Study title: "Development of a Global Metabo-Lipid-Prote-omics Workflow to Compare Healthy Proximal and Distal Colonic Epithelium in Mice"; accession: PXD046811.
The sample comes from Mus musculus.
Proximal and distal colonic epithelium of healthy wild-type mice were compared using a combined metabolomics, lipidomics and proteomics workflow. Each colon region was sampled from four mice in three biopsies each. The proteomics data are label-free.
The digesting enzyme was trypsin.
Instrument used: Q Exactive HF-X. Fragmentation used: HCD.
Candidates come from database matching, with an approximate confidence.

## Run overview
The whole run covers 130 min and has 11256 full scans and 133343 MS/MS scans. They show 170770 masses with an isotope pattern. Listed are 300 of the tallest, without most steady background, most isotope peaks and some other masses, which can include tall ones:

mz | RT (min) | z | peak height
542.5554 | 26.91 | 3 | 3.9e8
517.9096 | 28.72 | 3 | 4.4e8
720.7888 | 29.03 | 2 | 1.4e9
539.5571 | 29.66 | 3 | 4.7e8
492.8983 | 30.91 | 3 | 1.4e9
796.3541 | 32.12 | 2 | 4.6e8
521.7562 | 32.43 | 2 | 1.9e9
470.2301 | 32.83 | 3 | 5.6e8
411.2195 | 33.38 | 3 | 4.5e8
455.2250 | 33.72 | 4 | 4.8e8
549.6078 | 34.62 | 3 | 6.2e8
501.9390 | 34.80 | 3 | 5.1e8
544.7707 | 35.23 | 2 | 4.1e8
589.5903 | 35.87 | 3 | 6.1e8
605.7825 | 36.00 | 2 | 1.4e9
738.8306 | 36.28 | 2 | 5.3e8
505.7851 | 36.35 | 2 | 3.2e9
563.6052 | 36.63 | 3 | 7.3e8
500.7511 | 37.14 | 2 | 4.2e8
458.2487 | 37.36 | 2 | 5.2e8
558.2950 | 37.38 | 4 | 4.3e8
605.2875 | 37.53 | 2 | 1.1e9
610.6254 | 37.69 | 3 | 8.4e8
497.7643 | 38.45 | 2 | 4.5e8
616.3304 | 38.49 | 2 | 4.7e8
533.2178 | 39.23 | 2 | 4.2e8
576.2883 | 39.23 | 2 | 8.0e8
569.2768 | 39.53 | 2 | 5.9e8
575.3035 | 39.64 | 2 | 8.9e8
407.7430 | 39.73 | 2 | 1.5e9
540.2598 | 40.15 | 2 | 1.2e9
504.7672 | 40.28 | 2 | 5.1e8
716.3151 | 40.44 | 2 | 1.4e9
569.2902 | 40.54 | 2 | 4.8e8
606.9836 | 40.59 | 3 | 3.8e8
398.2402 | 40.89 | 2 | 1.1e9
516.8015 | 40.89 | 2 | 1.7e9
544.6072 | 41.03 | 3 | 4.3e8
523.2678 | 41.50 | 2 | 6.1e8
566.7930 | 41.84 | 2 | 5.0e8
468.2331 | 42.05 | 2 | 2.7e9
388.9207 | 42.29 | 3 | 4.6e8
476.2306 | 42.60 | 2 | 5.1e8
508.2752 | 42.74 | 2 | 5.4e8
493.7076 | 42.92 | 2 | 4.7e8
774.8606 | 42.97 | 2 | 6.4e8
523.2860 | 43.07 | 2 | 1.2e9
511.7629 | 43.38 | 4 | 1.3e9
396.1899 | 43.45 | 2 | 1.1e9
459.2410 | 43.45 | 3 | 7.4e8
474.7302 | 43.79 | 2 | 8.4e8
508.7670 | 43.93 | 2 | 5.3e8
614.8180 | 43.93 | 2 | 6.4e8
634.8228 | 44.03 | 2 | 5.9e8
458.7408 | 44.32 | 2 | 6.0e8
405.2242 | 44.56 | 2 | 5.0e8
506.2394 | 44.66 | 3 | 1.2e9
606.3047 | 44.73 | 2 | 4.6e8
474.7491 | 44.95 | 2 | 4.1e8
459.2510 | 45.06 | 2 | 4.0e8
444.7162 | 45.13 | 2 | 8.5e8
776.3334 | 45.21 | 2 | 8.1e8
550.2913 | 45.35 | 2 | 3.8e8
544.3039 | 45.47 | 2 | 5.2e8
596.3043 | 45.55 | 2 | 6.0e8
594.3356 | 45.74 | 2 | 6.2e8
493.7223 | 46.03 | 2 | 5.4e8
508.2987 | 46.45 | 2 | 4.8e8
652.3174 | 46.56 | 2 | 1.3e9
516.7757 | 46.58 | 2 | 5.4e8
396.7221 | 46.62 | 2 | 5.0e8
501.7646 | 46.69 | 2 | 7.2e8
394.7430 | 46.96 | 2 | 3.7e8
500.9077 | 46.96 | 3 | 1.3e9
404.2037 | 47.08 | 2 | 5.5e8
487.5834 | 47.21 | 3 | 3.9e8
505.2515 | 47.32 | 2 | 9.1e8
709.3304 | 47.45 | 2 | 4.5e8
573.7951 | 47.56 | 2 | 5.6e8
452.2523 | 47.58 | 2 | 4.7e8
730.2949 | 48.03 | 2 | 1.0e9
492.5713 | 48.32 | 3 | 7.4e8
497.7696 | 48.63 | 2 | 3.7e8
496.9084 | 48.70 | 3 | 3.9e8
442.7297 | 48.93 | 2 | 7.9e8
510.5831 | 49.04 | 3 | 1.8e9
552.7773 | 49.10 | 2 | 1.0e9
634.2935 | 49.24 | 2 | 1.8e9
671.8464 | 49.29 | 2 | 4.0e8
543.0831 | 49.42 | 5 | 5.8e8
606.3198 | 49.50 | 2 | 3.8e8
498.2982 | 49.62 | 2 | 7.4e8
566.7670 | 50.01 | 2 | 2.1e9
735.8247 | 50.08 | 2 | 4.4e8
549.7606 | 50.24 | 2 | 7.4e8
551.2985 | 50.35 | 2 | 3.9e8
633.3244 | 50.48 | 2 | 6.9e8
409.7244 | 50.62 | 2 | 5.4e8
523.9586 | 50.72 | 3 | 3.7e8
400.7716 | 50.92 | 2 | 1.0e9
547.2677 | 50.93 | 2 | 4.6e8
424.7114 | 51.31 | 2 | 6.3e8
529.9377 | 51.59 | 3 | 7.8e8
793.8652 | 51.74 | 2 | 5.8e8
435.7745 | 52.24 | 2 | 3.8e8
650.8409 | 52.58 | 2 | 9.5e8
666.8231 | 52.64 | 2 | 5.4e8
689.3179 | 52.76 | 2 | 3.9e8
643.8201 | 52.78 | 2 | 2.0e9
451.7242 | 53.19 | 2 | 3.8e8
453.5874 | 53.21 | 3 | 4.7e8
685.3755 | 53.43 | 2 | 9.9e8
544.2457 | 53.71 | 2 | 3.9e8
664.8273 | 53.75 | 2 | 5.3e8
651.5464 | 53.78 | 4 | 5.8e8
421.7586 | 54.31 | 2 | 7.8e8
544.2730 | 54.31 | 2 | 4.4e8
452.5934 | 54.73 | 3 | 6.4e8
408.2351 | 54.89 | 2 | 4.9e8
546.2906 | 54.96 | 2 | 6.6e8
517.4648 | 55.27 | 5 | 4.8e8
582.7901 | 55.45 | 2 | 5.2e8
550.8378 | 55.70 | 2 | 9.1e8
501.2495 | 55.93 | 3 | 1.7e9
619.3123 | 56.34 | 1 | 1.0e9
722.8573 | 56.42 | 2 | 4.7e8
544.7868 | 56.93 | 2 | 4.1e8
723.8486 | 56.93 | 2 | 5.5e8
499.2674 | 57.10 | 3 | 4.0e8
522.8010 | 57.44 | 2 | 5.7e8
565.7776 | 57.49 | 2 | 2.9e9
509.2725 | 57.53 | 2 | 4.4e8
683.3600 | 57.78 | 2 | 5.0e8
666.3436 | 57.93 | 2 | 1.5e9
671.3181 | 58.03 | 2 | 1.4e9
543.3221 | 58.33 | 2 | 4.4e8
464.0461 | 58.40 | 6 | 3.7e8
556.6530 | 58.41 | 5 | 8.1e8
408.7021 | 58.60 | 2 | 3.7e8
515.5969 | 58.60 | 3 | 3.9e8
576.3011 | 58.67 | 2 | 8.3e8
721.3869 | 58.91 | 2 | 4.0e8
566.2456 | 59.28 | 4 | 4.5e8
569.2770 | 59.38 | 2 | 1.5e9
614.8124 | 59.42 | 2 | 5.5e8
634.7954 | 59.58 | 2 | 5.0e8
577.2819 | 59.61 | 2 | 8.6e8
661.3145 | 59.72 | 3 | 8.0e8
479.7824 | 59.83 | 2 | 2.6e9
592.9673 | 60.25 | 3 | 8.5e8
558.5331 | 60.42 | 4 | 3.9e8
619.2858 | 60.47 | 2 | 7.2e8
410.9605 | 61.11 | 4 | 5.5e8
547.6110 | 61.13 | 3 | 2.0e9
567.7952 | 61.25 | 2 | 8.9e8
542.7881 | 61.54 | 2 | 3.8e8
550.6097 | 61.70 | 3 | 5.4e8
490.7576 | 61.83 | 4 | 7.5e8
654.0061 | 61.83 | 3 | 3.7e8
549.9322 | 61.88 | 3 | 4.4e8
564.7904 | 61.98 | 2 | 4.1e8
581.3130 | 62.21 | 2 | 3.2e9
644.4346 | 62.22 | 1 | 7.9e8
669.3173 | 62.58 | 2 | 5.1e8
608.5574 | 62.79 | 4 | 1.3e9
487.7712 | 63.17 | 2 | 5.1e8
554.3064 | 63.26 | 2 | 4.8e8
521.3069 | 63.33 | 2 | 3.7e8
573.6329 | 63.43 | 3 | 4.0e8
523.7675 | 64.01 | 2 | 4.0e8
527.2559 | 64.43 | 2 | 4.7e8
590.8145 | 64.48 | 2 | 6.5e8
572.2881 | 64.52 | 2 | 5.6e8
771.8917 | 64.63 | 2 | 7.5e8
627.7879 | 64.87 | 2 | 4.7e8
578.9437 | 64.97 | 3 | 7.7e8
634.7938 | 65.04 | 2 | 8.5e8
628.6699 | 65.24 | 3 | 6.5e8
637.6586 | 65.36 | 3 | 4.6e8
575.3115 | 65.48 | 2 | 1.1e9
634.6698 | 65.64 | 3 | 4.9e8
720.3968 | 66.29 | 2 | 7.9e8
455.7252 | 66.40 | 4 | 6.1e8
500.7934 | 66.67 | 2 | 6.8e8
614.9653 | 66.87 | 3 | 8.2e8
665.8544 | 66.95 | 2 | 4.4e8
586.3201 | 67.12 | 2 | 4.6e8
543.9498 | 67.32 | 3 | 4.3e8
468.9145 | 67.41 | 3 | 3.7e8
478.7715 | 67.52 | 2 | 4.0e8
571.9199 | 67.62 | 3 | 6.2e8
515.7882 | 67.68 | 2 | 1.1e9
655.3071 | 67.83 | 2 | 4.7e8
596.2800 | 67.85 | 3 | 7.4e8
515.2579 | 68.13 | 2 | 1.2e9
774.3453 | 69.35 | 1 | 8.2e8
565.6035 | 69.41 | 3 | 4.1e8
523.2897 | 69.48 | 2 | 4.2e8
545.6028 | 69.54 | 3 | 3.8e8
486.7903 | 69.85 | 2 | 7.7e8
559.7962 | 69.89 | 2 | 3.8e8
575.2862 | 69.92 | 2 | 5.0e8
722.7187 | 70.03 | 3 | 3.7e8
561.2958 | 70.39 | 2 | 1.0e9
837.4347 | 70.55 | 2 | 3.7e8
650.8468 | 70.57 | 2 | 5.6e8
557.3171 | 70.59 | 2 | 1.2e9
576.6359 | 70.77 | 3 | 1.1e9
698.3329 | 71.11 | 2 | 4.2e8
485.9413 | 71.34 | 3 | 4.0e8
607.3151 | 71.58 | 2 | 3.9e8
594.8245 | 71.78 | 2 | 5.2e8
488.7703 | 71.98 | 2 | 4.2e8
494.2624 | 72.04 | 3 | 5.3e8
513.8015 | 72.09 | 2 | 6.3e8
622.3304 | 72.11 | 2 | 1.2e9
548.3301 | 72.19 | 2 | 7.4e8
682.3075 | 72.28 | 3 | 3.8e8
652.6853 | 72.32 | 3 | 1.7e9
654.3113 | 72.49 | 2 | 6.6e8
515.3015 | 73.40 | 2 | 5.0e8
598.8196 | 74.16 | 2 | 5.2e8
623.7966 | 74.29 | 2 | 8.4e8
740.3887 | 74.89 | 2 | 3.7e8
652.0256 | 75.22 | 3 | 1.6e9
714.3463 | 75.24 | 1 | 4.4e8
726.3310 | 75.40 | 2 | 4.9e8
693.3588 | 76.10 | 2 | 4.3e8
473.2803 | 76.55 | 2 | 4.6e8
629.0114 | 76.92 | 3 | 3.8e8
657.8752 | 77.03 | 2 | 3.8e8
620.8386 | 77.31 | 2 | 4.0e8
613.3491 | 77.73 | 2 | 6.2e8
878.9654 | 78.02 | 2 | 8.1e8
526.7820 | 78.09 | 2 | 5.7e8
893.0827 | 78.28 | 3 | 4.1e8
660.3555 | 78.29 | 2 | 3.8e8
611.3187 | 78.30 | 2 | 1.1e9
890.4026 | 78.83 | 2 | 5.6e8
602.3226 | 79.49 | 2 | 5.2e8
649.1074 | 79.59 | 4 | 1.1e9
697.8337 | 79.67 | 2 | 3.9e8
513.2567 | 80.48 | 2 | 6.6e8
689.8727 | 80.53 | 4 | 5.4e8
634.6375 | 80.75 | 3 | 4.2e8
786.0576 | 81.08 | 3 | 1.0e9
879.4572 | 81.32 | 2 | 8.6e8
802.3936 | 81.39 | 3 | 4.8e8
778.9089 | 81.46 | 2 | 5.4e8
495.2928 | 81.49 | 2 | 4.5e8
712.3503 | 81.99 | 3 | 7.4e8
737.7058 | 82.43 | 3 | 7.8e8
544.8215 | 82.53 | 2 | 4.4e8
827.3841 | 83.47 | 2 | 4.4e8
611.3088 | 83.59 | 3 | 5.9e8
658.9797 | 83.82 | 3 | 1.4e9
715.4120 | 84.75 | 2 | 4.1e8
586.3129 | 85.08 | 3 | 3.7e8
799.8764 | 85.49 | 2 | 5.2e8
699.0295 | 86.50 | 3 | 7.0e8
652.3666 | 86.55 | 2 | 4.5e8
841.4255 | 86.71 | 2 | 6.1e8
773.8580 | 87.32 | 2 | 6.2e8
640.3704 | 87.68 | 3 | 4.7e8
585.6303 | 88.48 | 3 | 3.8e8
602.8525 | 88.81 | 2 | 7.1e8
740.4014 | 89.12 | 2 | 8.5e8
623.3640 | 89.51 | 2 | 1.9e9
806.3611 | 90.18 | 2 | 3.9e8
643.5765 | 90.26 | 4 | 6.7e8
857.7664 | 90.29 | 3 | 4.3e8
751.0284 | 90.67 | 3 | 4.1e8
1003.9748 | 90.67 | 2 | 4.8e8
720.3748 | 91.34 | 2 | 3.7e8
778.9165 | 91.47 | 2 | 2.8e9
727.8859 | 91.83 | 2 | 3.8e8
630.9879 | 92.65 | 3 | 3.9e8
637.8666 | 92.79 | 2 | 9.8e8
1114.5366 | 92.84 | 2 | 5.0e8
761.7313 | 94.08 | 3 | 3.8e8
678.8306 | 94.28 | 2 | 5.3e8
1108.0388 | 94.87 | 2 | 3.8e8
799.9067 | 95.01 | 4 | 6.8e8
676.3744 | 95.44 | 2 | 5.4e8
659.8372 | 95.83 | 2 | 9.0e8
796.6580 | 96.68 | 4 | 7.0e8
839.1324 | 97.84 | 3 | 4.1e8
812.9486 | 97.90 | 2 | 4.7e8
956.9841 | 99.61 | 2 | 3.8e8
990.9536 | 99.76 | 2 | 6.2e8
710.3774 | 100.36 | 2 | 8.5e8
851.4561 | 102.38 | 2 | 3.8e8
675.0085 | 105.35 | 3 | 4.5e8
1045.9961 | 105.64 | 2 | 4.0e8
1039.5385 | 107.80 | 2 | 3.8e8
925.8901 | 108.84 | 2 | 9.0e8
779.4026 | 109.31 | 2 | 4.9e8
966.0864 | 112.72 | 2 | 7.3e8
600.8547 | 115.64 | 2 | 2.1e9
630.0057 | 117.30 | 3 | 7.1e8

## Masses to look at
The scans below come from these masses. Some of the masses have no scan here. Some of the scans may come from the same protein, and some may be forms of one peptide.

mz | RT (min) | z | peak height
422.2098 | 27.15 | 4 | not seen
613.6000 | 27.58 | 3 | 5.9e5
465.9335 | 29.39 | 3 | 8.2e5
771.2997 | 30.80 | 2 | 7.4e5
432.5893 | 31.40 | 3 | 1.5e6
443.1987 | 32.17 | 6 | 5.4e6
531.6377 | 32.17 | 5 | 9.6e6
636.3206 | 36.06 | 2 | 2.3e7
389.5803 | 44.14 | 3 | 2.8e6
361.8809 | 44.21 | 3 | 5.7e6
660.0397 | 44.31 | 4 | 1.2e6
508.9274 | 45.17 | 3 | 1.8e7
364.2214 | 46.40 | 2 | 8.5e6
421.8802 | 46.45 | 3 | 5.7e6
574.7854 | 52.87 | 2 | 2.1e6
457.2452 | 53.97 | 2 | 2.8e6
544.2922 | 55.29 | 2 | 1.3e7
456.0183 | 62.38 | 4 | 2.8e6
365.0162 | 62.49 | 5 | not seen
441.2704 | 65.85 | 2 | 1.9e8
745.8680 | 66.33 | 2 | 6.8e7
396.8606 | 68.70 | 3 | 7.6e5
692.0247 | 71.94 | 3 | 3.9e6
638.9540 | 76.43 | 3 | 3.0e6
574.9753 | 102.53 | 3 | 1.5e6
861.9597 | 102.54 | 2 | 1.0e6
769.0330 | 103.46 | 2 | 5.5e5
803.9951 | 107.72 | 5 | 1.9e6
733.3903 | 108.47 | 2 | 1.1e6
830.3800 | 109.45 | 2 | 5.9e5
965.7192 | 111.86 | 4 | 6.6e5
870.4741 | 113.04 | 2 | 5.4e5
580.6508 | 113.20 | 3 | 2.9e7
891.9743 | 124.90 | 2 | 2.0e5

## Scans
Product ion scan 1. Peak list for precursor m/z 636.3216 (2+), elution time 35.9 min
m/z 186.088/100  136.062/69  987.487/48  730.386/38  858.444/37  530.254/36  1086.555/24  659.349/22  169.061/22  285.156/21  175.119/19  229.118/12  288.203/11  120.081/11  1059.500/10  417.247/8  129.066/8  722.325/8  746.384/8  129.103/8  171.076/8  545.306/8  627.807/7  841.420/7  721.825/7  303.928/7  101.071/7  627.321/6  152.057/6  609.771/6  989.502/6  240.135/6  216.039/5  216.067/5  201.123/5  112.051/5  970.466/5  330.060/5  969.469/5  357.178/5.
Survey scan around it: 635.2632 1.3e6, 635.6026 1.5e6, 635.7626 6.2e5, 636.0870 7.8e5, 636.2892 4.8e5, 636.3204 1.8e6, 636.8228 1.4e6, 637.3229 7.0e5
Labelled peaks:
175.119 → y_1 +R
288.203 → y_2 +L
417.247 → y_3 +E
545.306 → y_4 +Q
659.349 → y_5 +N
730.386 → y_6 +A
858.444 → y_7 +Q
987.487 → y_8 +E
1086.555 → y_9 +V
186.088 → b_2 +GQ
285.156 → b_3 +V
841.420 → y_7-17
969.469 → y_8-18
970.466 → y_8-17
169.061 → b_2-17
627.321 → p-18^2+
627.807 → p-17^2+
201.123 → VE-28 internal
229.118 → VE internal
357.178 → QVE internal
101.071 → imm(Q)
Top hit: GQVEQANQELR 99%
From: Laminin subunit beta-2 (Lamb2, Q61292)

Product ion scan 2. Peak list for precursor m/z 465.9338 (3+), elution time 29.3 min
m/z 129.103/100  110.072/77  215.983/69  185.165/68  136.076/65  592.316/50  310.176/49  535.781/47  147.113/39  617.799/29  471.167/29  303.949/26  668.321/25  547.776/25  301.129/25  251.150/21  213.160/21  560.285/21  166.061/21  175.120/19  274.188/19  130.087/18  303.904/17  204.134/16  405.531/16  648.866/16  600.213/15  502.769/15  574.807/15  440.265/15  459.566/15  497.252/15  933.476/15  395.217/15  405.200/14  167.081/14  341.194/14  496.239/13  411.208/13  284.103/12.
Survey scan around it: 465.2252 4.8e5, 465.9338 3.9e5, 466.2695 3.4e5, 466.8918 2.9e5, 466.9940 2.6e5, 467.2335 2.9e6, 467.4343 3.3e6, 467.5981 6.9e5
Labelled peaks:
147.113 → y_1 +K
204.134 → y_2 +G
341.194 → y_3 +H
440.265 → y_4 +V
933.476 → y_9
535.781 → y_10^2+ +H
592.316 → y_11^2+ +L
395.217 → y_11^3+
648.866 → y_12^2+ +I
213.160 → b_2 +VI
129.103 → y_1-18
130.087 → y_1-17
185.165 → a_2
110.072 → imm(H)
Top hit: VILHGEHAVVHGK 99%
From: Mevalonate kinase (Mvk, Q9R008)

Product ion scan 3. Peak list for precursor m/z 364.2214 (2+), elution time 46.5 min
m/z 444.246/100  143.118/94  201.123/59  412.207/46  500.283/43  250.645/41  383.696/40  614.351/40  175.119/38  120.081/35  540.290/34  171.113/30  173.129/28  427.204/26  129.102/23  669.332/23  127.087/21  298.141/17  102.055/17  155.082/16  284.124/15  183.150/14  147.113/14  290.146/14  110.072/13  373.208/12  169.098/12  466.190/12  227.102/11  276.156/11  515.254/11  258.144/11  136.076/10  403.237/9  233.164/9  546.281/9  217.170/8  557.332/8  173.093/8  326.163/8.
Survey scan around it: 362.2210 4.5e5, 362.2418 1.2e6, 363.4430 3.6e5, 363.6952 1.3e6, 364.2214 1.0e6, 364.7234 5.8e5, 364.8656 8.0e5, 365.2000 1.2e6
Labelled peaks:
147.113 → y_1 +K
276.156 → y_2 +E
444.246 → y_4 +PA
557.332 → y_5 +I
614.351 → y_6 +G
171.113 → b_2 +LG
129.102 → y_1-18
258.144 → y_2-18
143.118 → a_2
298.141 → PAE internal
102.055 → imm(E)
Top hit: LGIPAEK 99%
From: 3-ketoacyl-CoA thiolase A, peroxisomal (Acaa1a, Q921H8) (or a close relative)

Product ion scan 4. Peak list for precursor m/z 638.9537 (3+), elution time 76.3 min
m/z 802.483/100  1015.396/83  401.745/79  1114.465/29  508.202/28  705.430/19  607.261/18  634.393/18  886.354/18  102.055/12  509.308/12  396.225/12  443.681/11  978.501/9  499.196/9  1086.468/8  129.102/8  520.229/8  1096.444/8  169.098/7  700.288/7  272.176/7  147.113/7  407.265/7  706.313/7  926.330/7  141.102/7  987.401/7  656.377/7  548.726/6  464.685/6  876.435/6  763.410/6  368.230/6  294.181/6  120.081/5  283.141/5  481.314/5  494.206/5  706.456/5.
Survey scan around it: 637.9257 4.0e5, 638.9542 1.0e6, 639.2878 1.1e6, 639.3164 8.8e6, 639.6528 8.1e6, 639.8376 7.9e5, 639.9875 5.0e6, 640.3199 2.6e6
Labelled peaks:
520.229 → y_4
607.261 → y_5 +S
876.435 → y_8 +GLV
926.330 → b_8
1096.444 → b_10 +LG
548.726 → b_10^2+
Top hit: C(cam)DSHDDPVLGLVSGQC(cam)R 90%
From: Laminin subunit beta-2 (Lamb2, Q61292)

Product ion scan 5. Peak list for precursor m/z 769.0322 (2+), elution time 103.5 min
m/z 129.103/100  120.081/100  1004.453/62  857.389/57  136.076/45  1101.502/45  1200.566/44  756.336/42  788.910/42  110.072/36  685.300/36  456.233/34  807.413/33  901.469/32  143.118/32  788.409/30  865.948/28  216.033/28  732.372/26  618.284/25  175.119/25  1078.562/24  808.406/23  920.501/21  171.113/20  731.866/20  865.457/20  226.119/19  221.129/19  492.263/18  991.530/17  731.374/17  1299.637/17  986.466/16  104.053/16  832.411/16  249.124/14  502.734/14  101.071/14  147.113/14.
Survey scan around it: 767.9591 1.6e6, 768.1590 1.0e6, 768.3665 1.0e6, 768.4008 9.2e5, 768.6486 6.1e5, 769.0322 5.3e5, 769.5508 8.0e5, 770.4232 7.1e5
Labelled peaks: none made
Top hit: unassigned

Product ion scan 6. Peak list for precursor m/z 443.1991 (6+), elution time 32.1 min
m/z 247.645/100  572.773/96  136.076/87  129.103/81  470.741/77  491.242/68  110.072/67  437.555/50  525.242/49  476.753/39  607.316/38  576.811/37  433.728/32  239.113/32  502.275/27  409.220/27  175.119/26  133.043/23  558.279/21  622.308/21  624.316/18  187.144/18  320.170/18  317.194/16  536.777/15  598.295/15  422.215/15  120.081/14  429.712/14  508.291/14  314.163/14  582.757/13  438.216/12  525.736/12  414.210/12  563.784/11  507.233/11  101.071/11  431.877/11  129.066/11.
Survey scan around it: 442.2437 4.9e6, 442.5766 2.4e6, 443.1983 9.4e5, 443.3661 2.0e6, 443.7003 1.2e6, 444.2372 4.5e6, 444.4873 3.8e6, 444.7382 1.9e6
Labelled peaks:
175.119 → y_1 +R
317.194 → y_3 +AA
502.275 → y_5 +GQ
320.170 → y_6^2+ +H
422.215 → y_8^2+ +GF
470.741 → y_9^2+ +P
314.163 → y_9^3+
622.308 → y_6-17
133.043 → a_1
101.071 → imm(Q)
110.072 → imm(H)
120.081 → imm(F)
136.076 → imm(Y)
Top hit: C(cam)LHNTEGPHC(cam)GYC(cam)KPGFHGQAAR 90%
From: Laminin subunit beta-2 (Lamb2, Q61292)

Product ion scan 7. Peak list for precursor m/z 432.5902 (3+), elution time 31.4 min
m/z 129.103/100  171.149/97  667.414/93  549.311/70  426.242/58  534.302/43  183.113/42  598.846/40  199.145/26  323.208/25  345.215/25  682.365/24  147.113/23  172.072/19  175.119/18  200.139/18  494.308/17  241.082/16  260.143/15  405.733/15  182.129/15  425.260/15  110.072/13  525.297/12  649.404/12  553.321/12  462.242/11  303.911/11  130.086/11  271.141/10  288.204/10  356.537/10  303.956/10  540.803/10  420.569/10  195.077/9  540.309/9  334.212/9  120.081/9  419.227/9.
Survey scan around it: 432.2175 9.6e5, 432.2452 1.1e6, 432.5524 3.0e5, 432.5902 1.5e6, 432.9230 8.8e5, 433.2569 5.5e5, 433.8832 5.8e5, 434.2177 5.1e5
Labelled peaks:
147.113 → y_1 +K
345.215 → y_3 +PT
667.414 → y_6 +PPK
334.212 → y_6^2+
549.311 → y_10^2+
598.846 → y_11^2+ +V
199.145 → b_2 +VV
129.103 → y_1-18
130.086 → y_1-17
649.404 → y_6-18
540.309 → y_10-18^2+
540.803 → y_10-17^2+
171.149 → a_2
172.072 → GN internal
260.143 → MK internal
271.141 → VGN internal
323.208 → KPP internal
Top hit: VVGNMKPPKPTK 90%
From: Transcriptional repressor CTCF (Ctcf, Q61164)

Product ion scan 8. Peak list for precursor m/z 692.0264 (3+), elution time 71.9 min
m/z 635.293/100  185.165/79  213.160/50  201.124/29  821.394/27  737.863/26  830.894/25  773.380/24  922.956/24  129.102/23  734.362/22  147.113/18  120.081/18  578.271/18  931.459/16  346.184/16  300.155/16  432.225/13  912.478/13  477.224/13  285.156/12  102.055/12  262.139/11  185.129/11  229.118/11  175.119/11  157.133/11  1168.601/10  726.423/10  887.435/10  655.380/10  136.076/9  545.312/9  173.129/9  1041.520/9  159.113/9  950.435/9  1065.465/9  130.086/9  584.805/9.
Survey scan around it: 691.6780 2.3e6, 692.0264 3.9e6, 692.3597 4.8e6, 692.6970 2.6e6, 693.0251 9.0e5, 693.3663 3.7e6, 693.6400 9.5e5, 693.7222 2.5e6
Labelled peaks:
175.119 → y_1 +R
346.184 → y_3 +GN
477.224 → y_4 +M
578.271 → y_5 +T
635.293 → y_6 +G
734.362 → y_7 +V
821.394 → y_8 +S
950.435 → y_9 +E
1065.465 → y_10 +D
931.459 → y_19^2+
213.160 → b_2 +IV
185.165 → a_2
157.133 → LA-28 internal
185.129 → LA internal
102.055 → imm(E)
Top hit: IVAN(deam)GKGILAADESVGTMGNR 85%
From: Fructose-bisphosphate aldolase B (Aldob, Q91Y97)

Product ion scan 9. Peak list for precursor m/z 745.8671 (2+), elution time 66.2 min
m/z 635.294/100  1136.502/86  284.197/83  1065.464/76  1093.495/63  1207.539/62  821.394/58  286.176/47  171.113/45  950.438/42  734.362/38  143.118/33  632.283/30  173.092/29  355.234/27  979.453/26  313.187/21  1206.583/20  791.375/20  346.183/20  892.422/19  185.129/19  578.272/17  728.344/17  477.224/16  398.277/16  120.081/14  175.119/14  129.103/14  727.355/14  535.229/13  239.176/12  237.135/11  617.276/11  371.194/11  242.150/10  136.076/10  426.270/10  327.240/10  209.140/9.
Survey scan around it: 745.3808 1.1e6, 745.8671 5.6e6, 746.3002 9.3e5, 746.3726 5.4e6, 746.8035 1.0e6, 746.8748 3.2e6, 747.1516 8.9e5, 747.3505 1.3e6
Compared with scan 8, the neutral mass is about 583.34 Da lighter. Shared peaks include that scan's y_3, y_4, y_5, y_6, y_7, y_8, y_9 and y_10.
Labelled peaks:
175.119 → y_1 +R
346.183 → y_3 +GN
477.224 → y_4 +M
578.272 → y_5 +T
635.294 → y_6 +G
734.362 → y_7 +V
821.394 → y_8 +S
950.438 → y_9 +E
1065.464 → y_10 +D
1136.502 → y_11 +A
1207.539 → y_12 +A
171.113 → b_2 +GI
284.197 → b_3 +L
355.234 → b_4 +A
426.270 → b_5 +A
143.118 → a_2
327.240 → a_4
398.277 → a_5
185.129 → LA internal
371.194 → LAAD internal
Top hit: GILAADESVGTMGNR 99%
From: Fructose-bisphosphate aldolase B (Aldob, Q91Y97)
Probably co-isolated: TALINSTGEEVAMR [z=2] - b_2 173.092, b_3 286.176, y_7 791.375, y_8 892.422, y_9 979.453, y_10 1093.495, y_11 1206.583

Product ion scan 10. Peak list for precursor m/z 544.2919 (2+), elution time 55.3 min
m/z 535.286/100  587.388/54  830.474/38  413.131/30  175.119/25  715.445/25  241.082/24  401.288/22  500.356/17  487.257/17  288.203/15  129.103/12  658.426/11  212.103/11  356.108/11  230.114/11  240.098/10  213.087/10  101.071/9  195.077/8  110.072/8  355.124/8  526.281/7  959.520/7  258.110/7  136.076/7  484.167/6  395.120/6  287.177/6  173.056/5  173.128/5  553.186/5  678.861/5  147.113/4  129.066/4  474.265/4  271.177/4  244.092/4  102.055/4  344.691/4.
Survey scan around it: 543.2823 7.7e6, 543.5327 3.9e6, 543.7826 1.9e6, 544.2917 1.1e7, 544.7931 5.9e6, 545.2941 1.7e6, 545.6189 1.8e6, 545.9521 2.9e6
Labelled peaks:
175.119 → y_1 +R
288.203 → y_2 +L
830.474 → y_7
959.520 → y_8 +E
258.110 → b_2 +QE
271.177 → y_2-17
240.098 → b_2-18
241.082 → b_2-17
101.071 → a_1
230.114 → a_2
535.286 → p-18^2+
173.056 → GD internal
102.055 → imm(E)
Top hit: QEKIEGDLR 99%
From: Titin (Ttn, A2ASS6)

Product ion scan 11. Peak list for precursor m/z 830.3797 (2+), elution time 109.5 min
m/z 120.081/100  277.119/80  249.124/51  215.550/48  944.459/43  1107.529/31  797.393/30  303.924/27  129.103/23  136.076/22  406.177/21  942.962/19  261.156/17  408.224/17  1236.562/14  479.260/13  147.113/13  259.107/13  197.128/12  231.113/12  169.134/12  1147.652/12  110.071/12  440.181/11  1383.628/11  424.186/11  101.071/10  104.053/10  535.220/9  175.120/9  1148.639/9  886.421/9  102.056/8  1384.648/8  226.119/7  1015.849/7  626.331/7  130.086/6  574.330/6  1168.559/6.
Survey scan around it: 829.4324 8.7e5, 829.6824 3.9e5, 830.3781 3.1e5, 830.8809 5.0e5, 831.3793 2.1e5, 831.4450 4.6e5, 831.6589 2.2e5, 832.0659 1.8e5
Labelled peaks:
147.113 → y_1 +K
261.156 → y_2 +N
408.224 → y_3 +F
479.260 → y_4 +A
626.331 → y_5 +F
797.393 → y_7 +GN
944.459 → y_8 +F
1107.529 → y_9 +Y
1236.562 → y_10 +E
1383.628 → y_11 +F
277.119 → b_2 +EF
424.186 → b_3 +F
129.103 → y_1-18
130.086 → y_1-17
259.107 → b_2-18
406.177 → b_3-18
535.220 → b_4-18
102.056 → a_1
249.124 → a_2
440.181 → FEY internal
120.081 → imm(F)
136.076 → imm(Y)
Top hit: EFFEYFGNFAFNK 99%
From: Poly(A) RNA polymerase, mitochondrial (Mtpap, Q9D0D3)

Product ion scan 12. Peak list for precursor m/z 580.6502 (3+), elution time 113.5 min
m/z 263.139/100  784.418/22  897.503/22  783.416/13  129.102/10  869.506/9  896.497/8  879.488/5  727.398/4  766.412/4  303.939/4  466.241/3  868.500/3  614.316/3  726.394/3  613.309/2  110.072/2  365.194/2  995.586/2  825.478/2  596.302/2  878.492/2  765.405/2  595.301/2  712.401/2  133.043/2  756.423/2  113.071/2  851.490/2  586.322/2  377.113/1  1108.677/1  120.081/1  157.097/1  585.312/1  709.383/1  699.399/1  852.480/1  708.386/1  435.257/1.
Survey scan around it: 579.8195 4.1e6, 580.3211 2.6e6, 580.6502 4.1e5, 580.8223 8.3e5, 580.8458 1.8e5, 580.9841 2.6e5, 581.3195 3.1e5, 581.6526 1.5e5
Labelled peaks:
712.401 → y_6
825.478 → y_7 +L
995.586 → y_9 +GL
1108.677 → y_10 +L
157.097 → b_2 +GV
783.416 → y_14-18^2+
129.102 → a_2
110.072 → imm(H)
133.043 → imm(C(cam))
Top hit: GVC(cam)DTVLGLLDSHLIK 90%
From: 14-3-3 protein sigma (Sfn, O70456)

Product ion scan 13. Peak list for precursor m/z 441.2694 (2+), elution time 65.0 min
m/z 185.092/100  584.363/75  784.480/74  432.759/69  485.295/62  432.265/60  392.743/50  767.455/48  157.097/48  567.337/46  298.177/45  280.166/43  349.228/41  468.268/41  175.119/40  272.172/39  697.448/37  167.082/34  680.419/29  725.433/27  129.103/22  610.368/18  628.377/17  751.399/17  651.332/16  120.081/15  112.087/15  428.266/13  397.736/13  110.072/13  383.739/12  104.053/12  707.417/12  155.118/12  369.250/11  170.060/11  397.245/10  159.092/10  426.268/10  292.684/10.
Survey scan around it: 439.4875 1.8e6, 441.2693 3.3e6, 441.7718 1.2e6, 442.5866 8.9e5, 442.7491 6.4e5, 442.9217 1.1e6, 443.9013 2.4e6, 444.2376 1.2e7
Labelled peaks:
175.119 → y_1 +R
432.265 → y_3 +EK
628.377 → y_5 +VP
725.433 → y_6 +P
707.417 → b_6
610.368 → y_5-18
432.759 → p-17^2+
112.087 → imm(R-17)
Top hit: RPVPEKR 60%; else RVPPTVGR 10%
Different peptides fit this precursor.
From: Titin (Ttn, A2ASS6), if the peptide is right

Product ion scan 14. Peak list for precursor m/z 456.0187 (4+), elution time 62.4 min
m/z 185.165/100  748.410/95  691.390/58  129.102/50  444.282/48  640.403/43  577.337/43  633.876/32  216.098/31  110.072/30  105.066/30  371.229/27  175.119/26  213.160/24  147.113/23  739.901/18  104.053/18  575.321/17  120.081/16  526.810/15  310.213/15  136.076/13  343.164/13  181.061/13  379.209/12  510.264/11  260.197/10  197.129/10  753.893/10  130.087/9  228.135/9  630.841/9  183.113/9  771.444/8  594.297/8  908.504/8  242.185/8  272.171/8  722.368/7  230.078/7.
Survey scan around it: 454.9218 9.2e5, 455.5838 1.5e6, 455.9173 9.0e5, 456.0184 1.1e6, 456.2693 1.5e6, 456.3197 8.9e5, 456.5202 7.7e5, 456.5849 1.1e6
Labelled peaks:
175.119 → y_1 +R
526.810 → y_8^2+
577.337 → y_9^2+ +T
633.876 → y_10^2+ +L
691.390 → y_11^2+ +D
748.410 → y_12^2+ +N
213.160 → b_2 +LV
739.901 → y_12-17^2+
185.165 → a_2
228.135 → IN internal
230.078 → ND internal
343.164 → IND internal
110.072 → imm(H)
136.076 → imm(Y)
Top hit: LVINDLTYHVRPPKR 99%
From: Calcium uniporter protein, mitochondrial (Mcu, Q3UMR5)

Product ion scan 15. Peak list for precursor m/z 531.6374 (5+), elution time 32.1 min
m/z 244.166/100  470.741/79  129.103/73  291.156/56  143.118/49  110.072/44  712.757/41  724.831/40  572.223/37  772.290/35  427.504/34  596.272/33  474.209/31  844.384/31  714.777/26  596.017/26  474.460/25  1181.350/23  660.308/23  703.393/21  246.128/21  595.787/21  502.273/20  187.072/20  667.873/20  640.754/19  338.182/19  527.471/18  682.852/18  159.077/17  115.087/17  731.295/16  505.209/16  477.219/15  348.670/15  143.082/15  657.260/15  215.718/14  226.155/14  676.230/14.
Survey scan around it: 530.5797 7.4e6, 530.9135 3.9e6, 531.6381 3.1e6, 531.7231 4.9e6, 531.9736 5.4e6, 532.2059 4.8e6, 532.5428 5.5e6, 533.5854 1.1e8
Labelled peaks:
502.273 → y_5
470.741 → y_9^2+
572.223 → b_14^3+
246.128 → a_2
110.072 → imm(H)
Top hit: C(cam)LHNTEGPHC(cam)GYC(cam)KPGFHGQAAR 60%
From: Laminin subunit beta-2 (Lamb2, Q61292), if the peptide is right

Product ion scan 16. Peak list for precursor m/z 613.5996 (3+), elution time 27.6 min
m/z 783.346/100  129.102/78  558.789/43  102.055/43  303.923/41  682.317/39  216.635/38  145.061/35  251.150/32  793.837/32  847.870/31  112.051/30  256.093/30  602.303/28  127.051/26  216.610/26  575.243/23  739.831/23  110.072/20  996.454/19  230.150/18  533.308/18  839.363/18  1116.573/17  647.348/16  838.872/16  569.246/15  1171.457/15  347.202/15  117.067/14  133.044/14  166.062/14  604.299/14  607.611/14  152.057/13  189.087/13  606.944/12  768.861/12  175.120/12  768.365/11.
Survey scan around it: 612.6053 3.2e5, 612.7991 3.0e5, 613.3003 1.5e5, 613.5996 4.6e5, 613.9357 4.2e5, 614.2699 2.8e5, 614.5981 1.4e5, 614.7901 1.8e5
Labelled peaks:
175.120 → y_1 +R
347.202 → y_3 +TA
533.308 → y_5 +SV
647.348 → y_6 +N
1116.573 → y_10
558.789 → y_10^2+
602.303 → y_11^2+ +S
682.317 → y_12^2+ +C(cam)
739.831 → y_13^2+ +D
783.346 → y_14^2+ +S
847.870 → y_15^2+ +E
145.061 → b_2 +GS
838.872 → y_15-18^2+
839.363 → y_15-17^2+
127.051 → b_2-18
256.093 → b_3-18
117.067 → a_2
102.055 → imm(E)
133.044 → imm(C(cam))
Top hit: GSESDC(cam)SPEDKNSVTAR 99%
From: G patch domain-containing protein 8 (Gpatch8, A2A6A1)

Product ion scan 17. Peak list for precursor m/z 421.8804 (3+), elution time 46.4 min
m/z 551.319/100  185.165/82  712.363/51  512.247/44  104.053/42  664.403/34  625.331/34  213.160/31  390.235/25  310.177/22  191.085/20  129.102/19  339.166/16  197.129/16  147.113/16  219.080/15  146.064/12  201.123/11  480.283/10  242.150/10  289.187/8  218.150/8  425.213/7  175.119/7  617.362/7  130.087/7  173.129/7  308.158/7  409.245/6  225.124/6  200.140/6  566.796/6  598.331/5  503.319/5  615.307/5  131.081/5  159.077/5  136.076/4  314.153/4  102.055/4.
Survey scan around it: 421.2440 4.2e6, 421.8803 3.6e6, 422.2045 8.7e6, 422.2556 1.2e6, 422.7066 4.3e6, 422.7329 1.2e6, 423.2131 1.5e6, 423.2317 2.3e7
Labelled peaks:
147.113 → y_1 +K
131.081 → y_2^2+ +N
617.362 → y_5 +EKV
566.796 → y_10^2+
219.080 → b_2 +MS
129.102 → y_1-18
130.087 → y_1-17
191.085 → a_2
102.055 → imm(E)
104.053 → imm(M)
Top hit: MSAEDIEKVNK 99%
From: Malignant T-cell-amplified sequence 1 (Mcts1, Q9DB27)

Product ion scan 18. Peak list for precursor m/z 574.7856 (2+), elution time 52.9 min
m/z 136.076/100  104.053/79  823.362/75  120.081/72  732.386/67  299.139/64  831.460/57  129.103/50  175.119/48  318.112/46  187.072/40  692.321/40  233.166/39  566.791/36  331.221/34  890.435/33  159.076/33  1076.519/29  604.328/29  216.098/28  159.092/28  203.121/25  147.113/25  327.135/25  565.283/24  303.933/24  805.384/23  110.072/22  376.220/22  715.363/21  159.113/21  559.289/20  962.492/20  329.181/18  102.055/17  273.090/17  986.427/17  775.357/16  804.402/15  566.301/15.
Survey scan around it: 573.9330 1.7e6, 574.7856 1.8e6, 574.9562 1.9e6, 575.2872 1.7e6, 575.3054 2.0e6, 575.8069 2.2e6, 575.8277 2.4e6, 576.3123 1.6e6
Labelled peaks:
147.113 → y_1 +K
376.220 → y_3 +TQ
604.328 → y_5 +DI
732.386 → y_6 +Q
831.460 → y_7 +V
962.492 → y_8 +M
187.072 → b_2 +DA
318.112 → b_3 +M
129.103 → y_1-18
715.363 → y_6-17
159.076 → a_2
104.053 → imm(M)
Top hit: DAMVQDITQK 99%
From: Alpha-1,3-mannosyl-glycoprotein 4-beta-N-acetylglucosaminyltransferase C (Mgat4c, Q9D306)

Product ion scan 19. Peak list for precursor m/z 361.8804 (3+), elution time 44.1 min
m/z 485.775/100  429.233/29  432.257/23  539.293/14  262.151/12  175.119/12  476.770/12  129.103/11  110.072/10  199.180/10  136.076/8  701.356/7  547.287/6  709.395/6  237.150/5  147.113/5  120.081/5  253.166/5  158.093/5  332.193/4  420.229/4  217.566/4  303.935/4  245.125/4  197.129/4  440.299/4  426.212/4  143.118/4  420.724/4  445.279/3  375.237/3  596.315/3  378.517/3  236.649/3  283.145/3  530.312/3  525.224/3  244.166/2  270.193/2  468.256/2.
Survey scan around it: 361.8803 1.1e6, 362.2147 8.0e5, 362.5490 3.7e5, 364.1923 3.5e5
Labelled peaks:
175.119 → y_1 +R
262.151 → y_2 +S
375.237 → y_3 +L
432.257 → y_4 +G
547.287 → y_5 +D
701.356 → y_7 +GP
429.233 → y_8^2+ +R
485.775 → y_9^2+ +L
440.299 → b_4
709.395 → b_7 +PDG
158.093 → y_1-17
245.125 → y_2-17
420.229 → y_8-18^2+
420.724 → y_8-17^2+
476.770 → y_9-18^2+
199.180 → a_2
270.193 → LR internal
426.212 → RGPD internal
Top hit: ILRGPDGLSR 99%
From: CUGBP Elav-like family member 1 (Celf1, P28659) (or a close relative)

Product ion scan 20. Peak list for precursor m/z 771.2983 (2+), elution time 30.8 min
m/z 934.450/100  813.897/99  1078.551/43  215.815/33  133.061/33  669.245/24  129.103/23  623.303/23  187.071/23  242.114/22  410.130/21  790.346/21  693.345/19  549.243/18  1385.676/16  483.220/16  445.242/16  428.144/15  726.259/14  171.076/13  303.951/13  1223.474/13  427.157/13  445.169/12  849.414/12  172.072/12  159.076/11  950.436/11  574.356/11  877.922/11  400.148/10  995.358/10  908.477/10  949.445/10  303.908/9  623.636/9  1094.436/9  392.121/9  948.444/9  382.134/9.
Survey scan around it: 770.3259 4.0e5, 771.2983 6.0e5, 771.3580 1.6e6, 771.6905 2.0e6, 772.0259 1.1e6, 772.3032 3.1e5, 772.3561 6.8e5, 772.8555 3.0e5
Labelled peaks:
133.061 → y_1 +N
669.245 → b_6
726.259 → b_7 +G
995.358 → b_10 +PDG
1094.436 → b_11 +V
1223.474 → b_12 +E
Top hit: HADNC(cam)AGPDGVEGEN 90%
From: Transcriptional repressor CTCF (Ctcf, Q61164)

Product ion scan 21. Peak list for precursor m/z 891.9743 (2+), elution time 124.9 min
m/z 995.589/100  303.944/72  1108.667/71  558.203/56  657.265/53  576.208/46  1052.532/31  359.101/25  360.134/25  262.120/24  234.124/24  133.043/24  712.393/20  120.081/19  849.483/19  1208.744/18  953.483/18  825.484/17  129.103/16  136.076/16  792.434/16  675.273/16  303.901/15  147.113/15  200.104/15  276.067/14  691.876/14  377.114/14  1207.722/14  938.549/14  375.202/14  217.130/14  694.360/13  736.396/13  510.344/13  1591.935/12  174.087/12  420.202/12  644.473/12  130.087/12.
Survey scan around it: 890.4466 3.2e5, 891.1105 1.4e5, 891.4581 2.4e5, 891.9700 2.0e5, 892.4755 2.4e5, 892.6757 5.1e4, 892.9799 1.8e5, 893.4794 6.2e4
Against scan 12, the neutral mass is about 43.01 Da heavier. Recurring here: that scan's y_6, y_7, y_9 and y_10. Shifted by that mass: that scan's b_2 to 200.104.
Labelled peaks:
147.113 → y_1 +K
510.344 → y_4 +HLI
712.393 → y_6 +DS
825.484 → y_7 +L
938.549 → y_8 +L
995.589 → y_9 +G
1108.667 → y_10 +L
1207.722 → y_11 +V
792.434 → y_14^2+ +C(cam)DT
200.104 → b_2 +(carb)-GV
360.134 → b_3 +C(cam)
576.208 → b_5 +DT
675.273 → b_6 +V
129.103 → y_1-18
130.087 → y_1-17
558.203 → b_5-18
657.265 → b_6-18
276.067 → C(cam)D internal
359.101 → C(cam)DT-18 internal
377.114 → C(cam)DT internal
133.043 → imm(C(cam))
Top hit: (carb)-GVC(cam)DTVLGLLDSHLIK 85%
From: 14-3-3 protein sigma (Sfn, O70456)

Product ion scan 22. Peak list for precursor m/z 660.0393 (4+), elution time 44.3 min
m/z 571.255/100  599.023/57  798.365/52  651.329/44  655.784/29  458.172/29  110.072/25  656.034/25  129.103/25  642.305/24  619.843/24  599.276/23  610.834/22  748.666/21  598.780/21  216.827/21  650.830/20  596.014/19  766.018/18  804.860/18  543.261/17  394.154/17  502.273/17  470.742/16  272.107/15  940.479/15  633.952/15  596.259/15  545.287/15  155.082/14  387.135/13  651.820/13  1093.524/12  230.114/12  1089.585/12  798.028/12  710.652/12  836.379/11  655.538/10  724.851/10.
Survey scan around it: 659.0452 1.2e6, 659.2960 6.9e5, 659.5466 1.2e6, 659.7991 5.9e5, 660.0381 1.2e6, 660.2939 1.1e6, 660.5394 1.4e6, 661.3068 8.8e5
Labelled peaks:
502.273 → y_5
940.479 → y_9
470.742 → y_9^2+
724.851 → y_13^2+
804.860 → y_14^2+ +C(cam)
633.952 → y_17^3+ +GPH
710.652 → y_19^3+ +TE
748.666 → y_20^3+ +N
596.014 → y_21^4+ +H
394.154 → b_3 +C(pyrocam)LH
655.538 → p-18^4+
655.784 → p-17^4+
110.072 → imm(H)
596.259 → y_21^4+ isotope
656.034 → p-17^4+ isotope
Top hit: C(pyrocam)LHNTEGPHC(cam)GYC(cam)KPGFHGQAAR 40%
From: Laminin subunit beta-2 (Lamb2, Q61292), if the peptide is right

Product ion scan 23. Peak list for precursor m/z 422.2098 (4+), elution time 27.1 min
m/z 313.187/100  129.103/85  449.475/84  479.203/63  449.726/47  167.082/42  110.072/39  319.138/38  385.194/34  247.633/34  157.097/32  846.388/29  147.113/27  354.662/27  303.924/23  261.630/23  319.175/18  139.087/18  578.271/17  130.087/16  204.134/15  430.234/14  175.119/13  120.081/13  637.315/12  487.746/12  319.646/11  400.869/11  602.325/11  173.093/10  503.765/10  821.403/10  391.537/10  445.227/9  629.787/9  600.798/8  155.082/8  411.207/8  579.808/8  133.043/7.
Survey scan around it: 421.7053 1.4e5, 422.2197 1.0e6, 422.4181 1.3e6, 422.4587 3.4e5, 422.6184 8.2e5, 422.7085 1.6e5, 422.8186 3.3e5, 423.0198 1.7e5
Labelled peaks:
175.119 → y_1 +R
602.325 → y_6
629.787 → y_12^2+
173.093 → a_2
110.072 → imm(H)
Top hit: AEVKEDSTSHGEIAGR 60%; else GGFTLDWDAKVSDFK 10%
Different peptides fit this precursor.
From: Zinc finger protein with KRAB and SCAN domains 1 (Zkscan1, Q8BGS3), if the peptide is right

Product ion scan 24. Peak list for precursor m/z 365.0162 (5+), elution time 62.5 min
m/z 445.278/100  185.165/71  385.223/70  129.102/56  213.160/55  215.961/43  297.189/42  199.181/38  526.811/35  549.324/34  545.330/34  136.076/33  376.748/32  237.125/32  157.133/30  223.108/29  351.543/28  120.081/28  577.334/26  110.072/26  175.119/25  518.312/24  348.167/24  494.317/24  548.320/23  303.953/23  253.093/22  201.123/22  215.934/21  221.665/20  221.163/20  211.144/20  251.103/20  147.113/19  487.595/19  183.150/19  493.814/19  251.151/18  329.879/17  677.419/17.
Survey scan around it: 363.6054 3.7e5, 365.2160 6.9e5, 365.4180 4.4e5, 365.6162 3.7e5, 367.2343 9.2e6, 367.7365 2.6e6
The same neutral mass as scan 14, at another charge and at about the same time. The peaks in common include that scan's b_2, y_1, y_8^2+ and y_9^2+.
Labelled peaks:
175.119 → y_1 +R
376.748 → y_6^2+
445.278 → y_7^2+ +H
297.189 → y_7^3+
526.811 → y_8^2+ +Y
351.543 → y_8^3+
577.334 → y_9^2+ +T
385.223 → y_9^3+
213.160 → b_2 +LV
185.165 → a_2
110.072 → imm(H)
136.076 → imm(Y)
Top hit: LVINDLTYHVRPPKR 90%
From: Calcium uniporter protein, mitochondrial (Mcu, Q3UMR5)

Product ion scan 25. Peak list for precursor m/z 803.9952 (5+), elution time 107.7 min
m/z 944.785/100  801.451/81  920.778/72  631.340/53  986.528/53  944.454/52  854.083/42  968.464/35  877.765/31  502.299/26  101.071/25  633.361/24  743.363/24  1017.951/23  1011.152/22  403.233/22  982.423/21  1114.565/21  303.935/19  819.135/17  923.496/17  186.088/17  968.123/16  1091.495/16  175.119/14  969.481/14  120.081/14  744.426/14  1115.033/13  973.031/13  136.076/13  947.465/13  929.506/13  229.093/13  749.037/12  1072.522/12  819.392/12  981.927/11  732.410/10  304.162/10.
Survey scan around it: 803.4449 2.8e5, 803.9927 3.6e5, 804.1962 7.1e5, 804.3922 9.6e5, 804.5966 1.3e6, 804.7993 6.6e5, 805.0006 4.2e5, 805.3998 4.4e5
Labelled peaks:
175.119 → y_1 +R
304.162 → y_2 +E
403.233 → y_3 +V
502.299 → y_4 +V
631.340 → y_5 +E
744.426 → y_6 +L
801.451 → y_7 +G
929.506 → y_8 +Q
986.528 → y_9 +G
1114.565 → y_10 +Q
947.465 → b_15^2+
1072.522 → b_17^2+ +HL
749.037 → b_18^3+ +T
854.083 → b_20^3+ +WE
877.765 → b_21^3+ +A
920.778 → b_22^3+ +E
944.454 → b_23^3+ +A
968.123 → b_24^3+ +A
1091.495 → b_28^3+
969.481 → y_9-17
186.088 → QG internal
101.071 → imm(Q)
120.081 → imm(F)
136.076 → imm(Y)
944.785 → b_23^3+ isotope
968.464 → b_24^3+ isotope
Top hit: RC(cam)EQVQPGYFRPFLDHLTWEAEAAQGQGLEVVER 99%
From: Laminin subunit beta-2 (Lamb2, Q61292)

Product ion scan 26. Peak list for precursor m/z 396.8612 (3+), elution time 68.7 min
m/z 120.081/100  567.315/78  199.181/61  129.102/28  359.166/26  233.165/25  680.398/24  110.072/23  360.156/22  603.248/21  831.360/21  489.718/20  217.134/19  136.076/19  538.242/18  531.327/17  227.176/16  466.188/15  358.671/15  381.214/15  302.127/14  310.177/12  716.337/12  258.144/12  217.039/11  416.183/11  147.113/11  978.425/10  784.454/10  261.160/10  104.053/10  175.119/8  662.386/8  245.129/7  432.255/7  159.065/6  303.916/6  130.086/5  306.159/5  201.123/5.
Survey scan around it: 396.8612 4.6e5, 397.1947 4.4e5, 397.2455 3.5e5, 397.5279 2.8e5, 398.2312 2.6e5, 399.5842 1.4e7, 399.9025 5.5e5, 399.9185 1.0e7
Labelled peaks:
175.119 → y_1 +R
306.159 → y_2 +M
466.188 → y_3 +C(cam)
603.248 → y_4 +H
302.127 → y_4^2+
716.337 → y_5 +I
358.671 → y_5^2+
831.360 → y_6 +D
416.183 → y_6^2+
978.425 → y_7 +F
489.718 → y_7^2+
538.242 → y_8^2+ +P
359.166 → y_8^3+
360.156 → PFD internal
104.053 → imm(M)
110.072 → imm(H)
120.081 → imm(F)
Top hit: IPFDIHC(cam)MR 99%
From: Alpha-1,3-mannosyl-glycoprotein 4-beta-N-acetylglucosaminyltransferase C (Mgat4c, Q9D306)

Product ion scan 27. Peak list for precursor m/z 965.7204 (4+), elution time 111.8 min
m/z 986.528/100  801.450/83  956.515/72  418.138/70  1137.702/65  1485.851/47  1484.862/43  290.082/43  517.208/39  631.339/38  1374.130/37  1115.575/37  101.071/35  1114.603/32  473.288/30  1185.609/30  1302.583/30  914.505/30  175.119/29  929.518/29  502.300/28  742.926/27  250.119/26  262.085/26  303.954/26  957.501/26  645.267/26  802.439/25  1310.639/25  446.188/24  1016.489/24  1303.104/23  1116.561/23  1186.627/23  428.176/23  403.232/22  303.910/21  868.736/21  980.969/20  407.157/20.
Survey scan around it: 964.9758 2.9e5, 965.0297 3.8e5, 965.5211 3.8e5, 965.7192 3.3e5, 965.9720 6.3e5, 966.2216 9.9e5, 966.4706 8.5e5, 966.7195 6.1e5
Compared with scan 25, the neutral mass is about 156.09 Da lighter. Shared peaks include that scan's y_1, y_3, y_4, y_5, y_7, y_8 and y_9. Moved by the same mass, divided by the ion's charge: scan 25's b_22^3+ to 868.736 (b_21^3+ here).
Labelled peaks:
175.119 → y_1 +R
403.232 → y_3 +VE
502.300 → y_4 +V
631.339 → y_5 +E
801.450 → y_7 +GL
929.518 → y_8 +Q
986.528 → y_9 +G
1114.603 → y_10 +Q
1185.609 → y_11 +A
290.082 → b_2 +C(cam)E
418.138 → b_3 +Q
517.208 → b_4 +V
645.267 → b_5 +Q
1302.583 → b_21^2+
868.736 → b_21^3+
262.085 → a_2
101.071 → imm(Q)
Top hit: C(cam)EQVQPGYFRPFLDHLTWEAEAAQGQGLEVVER 90%
From: Laminin subunit beta-2 (Lamb2, Q61292)

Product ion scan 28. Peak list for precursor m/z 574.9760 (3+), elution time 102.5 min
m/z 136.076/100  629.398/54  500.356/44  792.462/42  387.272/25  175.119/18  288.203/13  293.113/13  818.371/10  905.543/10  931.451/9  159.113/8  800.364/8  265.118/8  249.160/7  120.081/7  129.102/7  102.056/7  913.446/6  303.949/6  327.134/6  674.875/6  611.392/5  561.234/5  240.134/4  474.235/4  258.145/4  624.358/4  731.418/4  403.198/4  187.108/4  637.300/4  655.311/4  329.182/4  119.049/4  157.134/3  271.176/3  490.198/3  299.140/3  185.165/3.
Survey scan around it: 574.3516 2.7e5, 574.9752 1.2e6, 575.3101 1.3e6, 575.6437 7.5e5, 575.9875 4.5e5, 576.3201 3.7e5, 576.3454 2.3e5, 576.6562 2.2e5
Labelled peaks:
175.119 → y_1 +R
288.203 → y_2 +I
387.272 → y_3 +V
500.356 → y_4 +L
629.398 → y_5 +E
792.462 → y_6 +Y
905.543 → y_7 +L
258.145 → b_2 +EK
818.371 → b_6
931.451 → b_7 +L
271.176 → y_2-17
611.392 → y_5-18
240.134 → b_2-18
403.198 → b_3-18
800.364 → b_6-18
913.446 → b_7-18
102.056 → a_1
265.118 → YE-28 internal
293.113 → YE internal
299.140 → YY-28 internal
327.134 → YY internal
490.198 → YYY internal
561.234 → YYYA internal
136.076 → imm(Y)
Top hit: EKYYYALYELVIR 95%
From: Laminin subunit beta-2 (Lamb2, Q61292)

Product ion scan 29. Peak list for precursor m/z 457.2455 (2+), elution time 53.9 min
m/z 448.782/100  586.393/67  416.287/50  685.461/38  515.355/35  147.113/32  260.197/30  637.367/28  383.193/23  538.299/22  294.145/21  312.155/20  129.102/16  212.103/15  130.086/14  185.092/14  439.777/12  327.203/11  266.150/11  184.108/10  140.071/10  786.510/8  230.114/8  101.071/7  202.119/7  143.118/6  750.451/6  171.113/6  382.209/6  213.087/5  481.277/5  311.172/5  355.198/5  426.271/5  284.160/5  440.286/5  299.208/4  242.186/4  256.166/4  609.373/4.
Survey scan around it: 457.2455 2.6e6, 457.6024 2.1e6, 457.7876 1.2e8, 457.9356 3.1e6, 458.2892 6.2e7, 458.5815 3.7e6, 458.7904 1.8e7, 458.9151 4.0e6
Labelled peaks:
147.113 → y_1 +K
129.102 → y_1-18
130.086 → y_1-17
Top hit: KM(ox)EAPPPK 60%
From: Titin (Ttn, A2ASS6), if the peptide is right

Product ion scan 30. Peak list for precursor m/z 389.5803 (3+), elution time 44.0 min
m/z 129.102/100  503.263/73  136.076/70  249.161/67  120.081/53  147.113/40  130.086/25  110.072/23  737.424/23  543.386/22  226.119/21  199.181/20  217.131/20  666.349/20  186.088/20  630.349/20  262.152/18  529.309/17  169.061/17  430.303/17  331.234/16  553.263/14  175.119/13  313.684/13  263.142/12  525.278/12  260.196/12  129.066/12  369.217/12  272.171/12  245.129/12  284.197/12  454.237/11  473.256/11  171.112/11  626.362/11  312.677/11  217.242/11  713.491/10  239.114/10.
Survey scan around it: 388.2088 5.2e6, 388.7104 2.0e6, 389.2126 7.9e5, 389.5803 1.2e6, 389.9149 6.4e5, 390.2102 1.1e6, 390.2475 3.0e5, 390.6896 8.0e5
Labelled peaks:
147.113 → y_1 +K
260.196 → y_2 +L
331.234 → y_3 +A
430.303 → y_4 +V
543.386 → y_5 +L
713.491 → y_7 +AV
454.237 → b_4
525.278 → b_5 +A
263.142 → b_5^2+
312.677 → b_6^2+ +V
737.424 → b_7 +L
369.217 → b_7^2+
129.102 → y_1-18
130.086 → y_1-17
284.197 → AVL internal
110.072 → imm(H)
Top hit: SKTHAVLVALK 99%
From: Proteasome subunit alpha type-1 (Psma1, Q9R1P4)

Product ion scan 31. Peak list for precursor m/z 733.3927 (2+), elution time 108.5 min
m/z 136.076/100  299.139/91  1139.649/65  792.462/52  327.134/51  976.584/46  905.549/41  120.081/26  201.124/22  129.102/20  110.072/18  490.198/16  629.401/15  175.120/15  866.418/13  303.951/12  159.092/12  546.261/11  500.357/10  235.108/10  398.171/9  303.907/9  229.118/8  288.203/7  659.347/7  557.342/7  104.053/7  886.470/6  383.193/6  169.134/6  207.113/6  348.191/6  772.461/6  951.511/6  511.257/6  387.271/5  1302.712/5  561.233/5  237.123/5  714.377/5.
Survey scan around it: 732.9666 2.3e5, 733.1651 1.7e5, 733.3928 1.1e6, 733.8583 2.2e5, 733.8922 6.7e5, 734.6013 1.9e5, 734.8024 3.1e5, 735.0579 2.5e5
Relative to scan 28, the neutral mass is about 257.14 Da lighter. Shared peaks include scan 28's y_1, y_2, y_3, y_4, y_5, y_6 and y_7. Moved by the same mass: scan 28's b_6 to 561.233 (b_4 here).
Labelled peaks:
175.120 → y_1 +R
288.203 → y_2 +I
387.271 → y_3 +V
500.357 → y_4 +L
629.401 → y_5 +E
792.462 → y_6 +Y
905.549 → y_7 +L
976.584 → y_8 +A
1139.649 → y_9 +Y
1302.712 → y_10 +Y
327.134 → b_2 +YY
490.198 → b_3 +Y
561.233 → b_4 +A
299.139 → a_2
207.113 → YA-28 internal
235.108 → YA internal
348.191 → YAL internal
398.171 → YYA internal
511.257 → YYAL internal
136.076 → imm(Y)
Top hit: YYYALYELVIR 99%
From: Laminin subunit beta-2 (Lamb2, Q61292)

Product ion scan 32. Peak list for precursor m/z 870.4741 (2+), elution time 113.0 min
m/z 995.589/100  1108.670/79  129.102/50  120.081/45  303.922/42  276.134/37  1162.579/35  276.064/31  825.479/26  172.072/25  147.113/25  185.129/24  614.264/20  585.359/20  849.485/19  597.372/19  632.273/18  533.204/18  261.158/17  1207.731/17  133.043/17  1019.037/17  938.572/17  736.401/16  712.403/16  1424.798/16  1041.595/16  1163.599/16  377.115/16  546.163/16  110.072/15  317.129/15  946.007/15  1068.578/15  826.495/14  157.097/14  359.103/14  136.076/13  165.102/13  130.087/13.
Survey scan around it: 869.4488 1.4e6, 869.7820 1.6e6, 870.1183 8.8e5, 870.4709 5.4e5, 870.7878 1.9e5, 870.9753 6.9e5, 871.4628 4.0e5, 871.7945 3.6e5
The same neutral mass as scan 12, at another charge and at about the same time. Recurring here: scan 12's b_2, y_6, y_7, y_9 and y_10.
Labelled peaks:
147.113 → y_1 +K
597.372 → y_5
712.403 → y_6 +D
825.479 → y_7 +L
938.572 → y_8 +L
995.589 → y_9 +G
1108.670 → y_10 +L
1207.731 → y_11 +V
157.097 → b_2 +GV
317.129 → b_3 +C(cam)
533.204 → b_5 +DT
632.273 → b_6 +V
130.087 → y_1-17
614.264 → b_6-18
129.102 → a_2
276.064 → C(cam)D internal
359.103 → C(cam)DT-18 internal
377.115 → C(cam)DT internal
110.072 → imm(H)
133.043 → imm(C(cam))
Top hit: GVC(cam)DTVLGLLDSHLIK 99%
From: 14-3-3 protein sigma (Sfn, O70456)

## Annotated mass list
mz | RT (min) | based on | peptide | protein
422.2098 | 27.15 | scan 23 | AEVKEDSTSHGEIAGR (uncertain) | Zkscan1, if the peptide is right
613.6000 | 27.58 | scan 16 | GSESDC(cam)SPEDKNSVTAR | Gpatch8
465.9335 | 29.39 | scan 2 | VILHGEHAVVHGK | Mvk
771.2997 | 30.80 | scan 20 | HADNC(cam)AGPDGVEGEN | Ctcf
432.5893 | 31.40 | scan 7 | VVGNMKPPKPTK | Ctcf
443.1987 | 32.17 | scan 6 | C(cam)LHNTEGPHC(cam)GYC(cam)KPGFHGQAAR | Lamb2
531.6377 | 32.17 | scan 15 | C(cam)LHNTEGPHC(cam)GYC(cam)KPGFHGQAAR (uncertain) | Lamb2, if the peptide is right
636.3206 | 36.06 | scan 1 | GQVEQANQELR | Lamb2
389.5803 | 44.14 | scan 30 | SKTHAVLVALK | Psma1
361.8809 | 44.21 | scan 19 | ILRGPDGLSR | Celf1 (or a close relative)
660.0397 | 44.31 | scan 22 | C(pyrocam)LHNTEGPHC(cam)GYC(cam)KPGFHGQAAR (only a guess) | Lamb2, if the peptide is right
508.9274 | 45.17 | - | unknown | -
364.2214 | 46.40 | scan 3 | LGIPAEK | Acaa1a (or a close relative)
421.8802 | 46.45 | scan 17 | MSAEDIEKVNK | Mcts1
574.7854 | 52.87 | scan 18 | DAMVQDITQK | Mgat4c
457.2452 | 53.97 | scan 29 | KM(ox)EAPPPK (uncertain) | Ttn, if the peptide is right
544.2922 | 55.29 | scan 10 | QEKIEGDLR | Ttn
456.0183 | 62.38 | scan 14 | LVINDLTYHVRPPKR | Mcu
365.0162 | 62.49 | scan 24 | LVINDLTYHVRPPKR | Mcu
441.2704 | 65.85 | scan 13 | RPVPEKR (uncertain) | Ttn, if the peptide is right
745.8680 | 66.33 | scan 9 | GILAADESVGTMGNR | Aldob
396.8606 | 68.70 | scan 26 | IPFDIHC(cam)MR | Mgat4c
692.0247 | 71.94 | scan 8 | IVAN(deam)GKGILAADESVGTMGNR | Aldob
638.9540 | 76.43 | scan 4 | C(cam)DSHDDPVLGLVSGQC(cam)R | Lamb2
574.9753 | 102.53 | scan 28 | EKYYYALYELVIR | Lamb2
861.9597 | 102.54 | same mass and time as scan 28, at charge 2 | EKYYYALYELVIR | Lamb2
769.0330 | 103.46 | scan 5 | unknown | -
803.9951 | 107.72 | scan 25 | RC(cam)EQVQPGYFRPFLDHLTWEAEAAQGQGLEVVER | Lamb2
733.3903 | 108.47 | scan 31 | YYYALYELVIR | Lamb2
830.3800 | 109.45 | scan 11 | EFFEYFGNFAFNK | Mtpap
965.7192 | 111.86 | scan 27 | C(cam)EQVQPGYFRPFLDHLTWEAEAAQGQGLEVVER | Lamb2
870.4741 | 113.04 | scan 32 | GVC(cam)DTVLGLLDSHLIK | Sfn
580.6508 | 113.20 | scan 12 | GVC(cam)DTVLGLLDSHLIK | Sfn
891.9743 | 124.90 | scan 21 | (carb)-GVC(cam)DTVLGLLDSHLIK | Sfn

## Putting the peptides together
- Scans 1, 4, 6, 25, 27, 28 and 31: 7 peptides of Laminin subunit beta-2 (Lamb2, Q61292). These scans cover residues 271-283, 426-442, 554-587, 1011-1033 and 1504-1514 of its 1799 residues. Scans 15 and 22 may belong here too.
- Scans 7 and 20: 2 peptides of Transcriptional repressor CTCF (Ctcf, Q61164). These scans cover residues 245-256 and 573-587 of its 736 residues.
- Scans 8 and 9: 2 peptides of Fructose-bisphosphate aldolase B (Aldob, Q91Y97). These scans cover residues 23-43 of its 364 residues.
- Scans 18 and 26: 2 peptides of Alpha-1,3-mannosyl-glycoprotein 4-beta-N-acetylglucosaminyltransferase C (Mgat4c, Q9D306). These scans cover residues 150-159 and 449-457 of its 478 residues.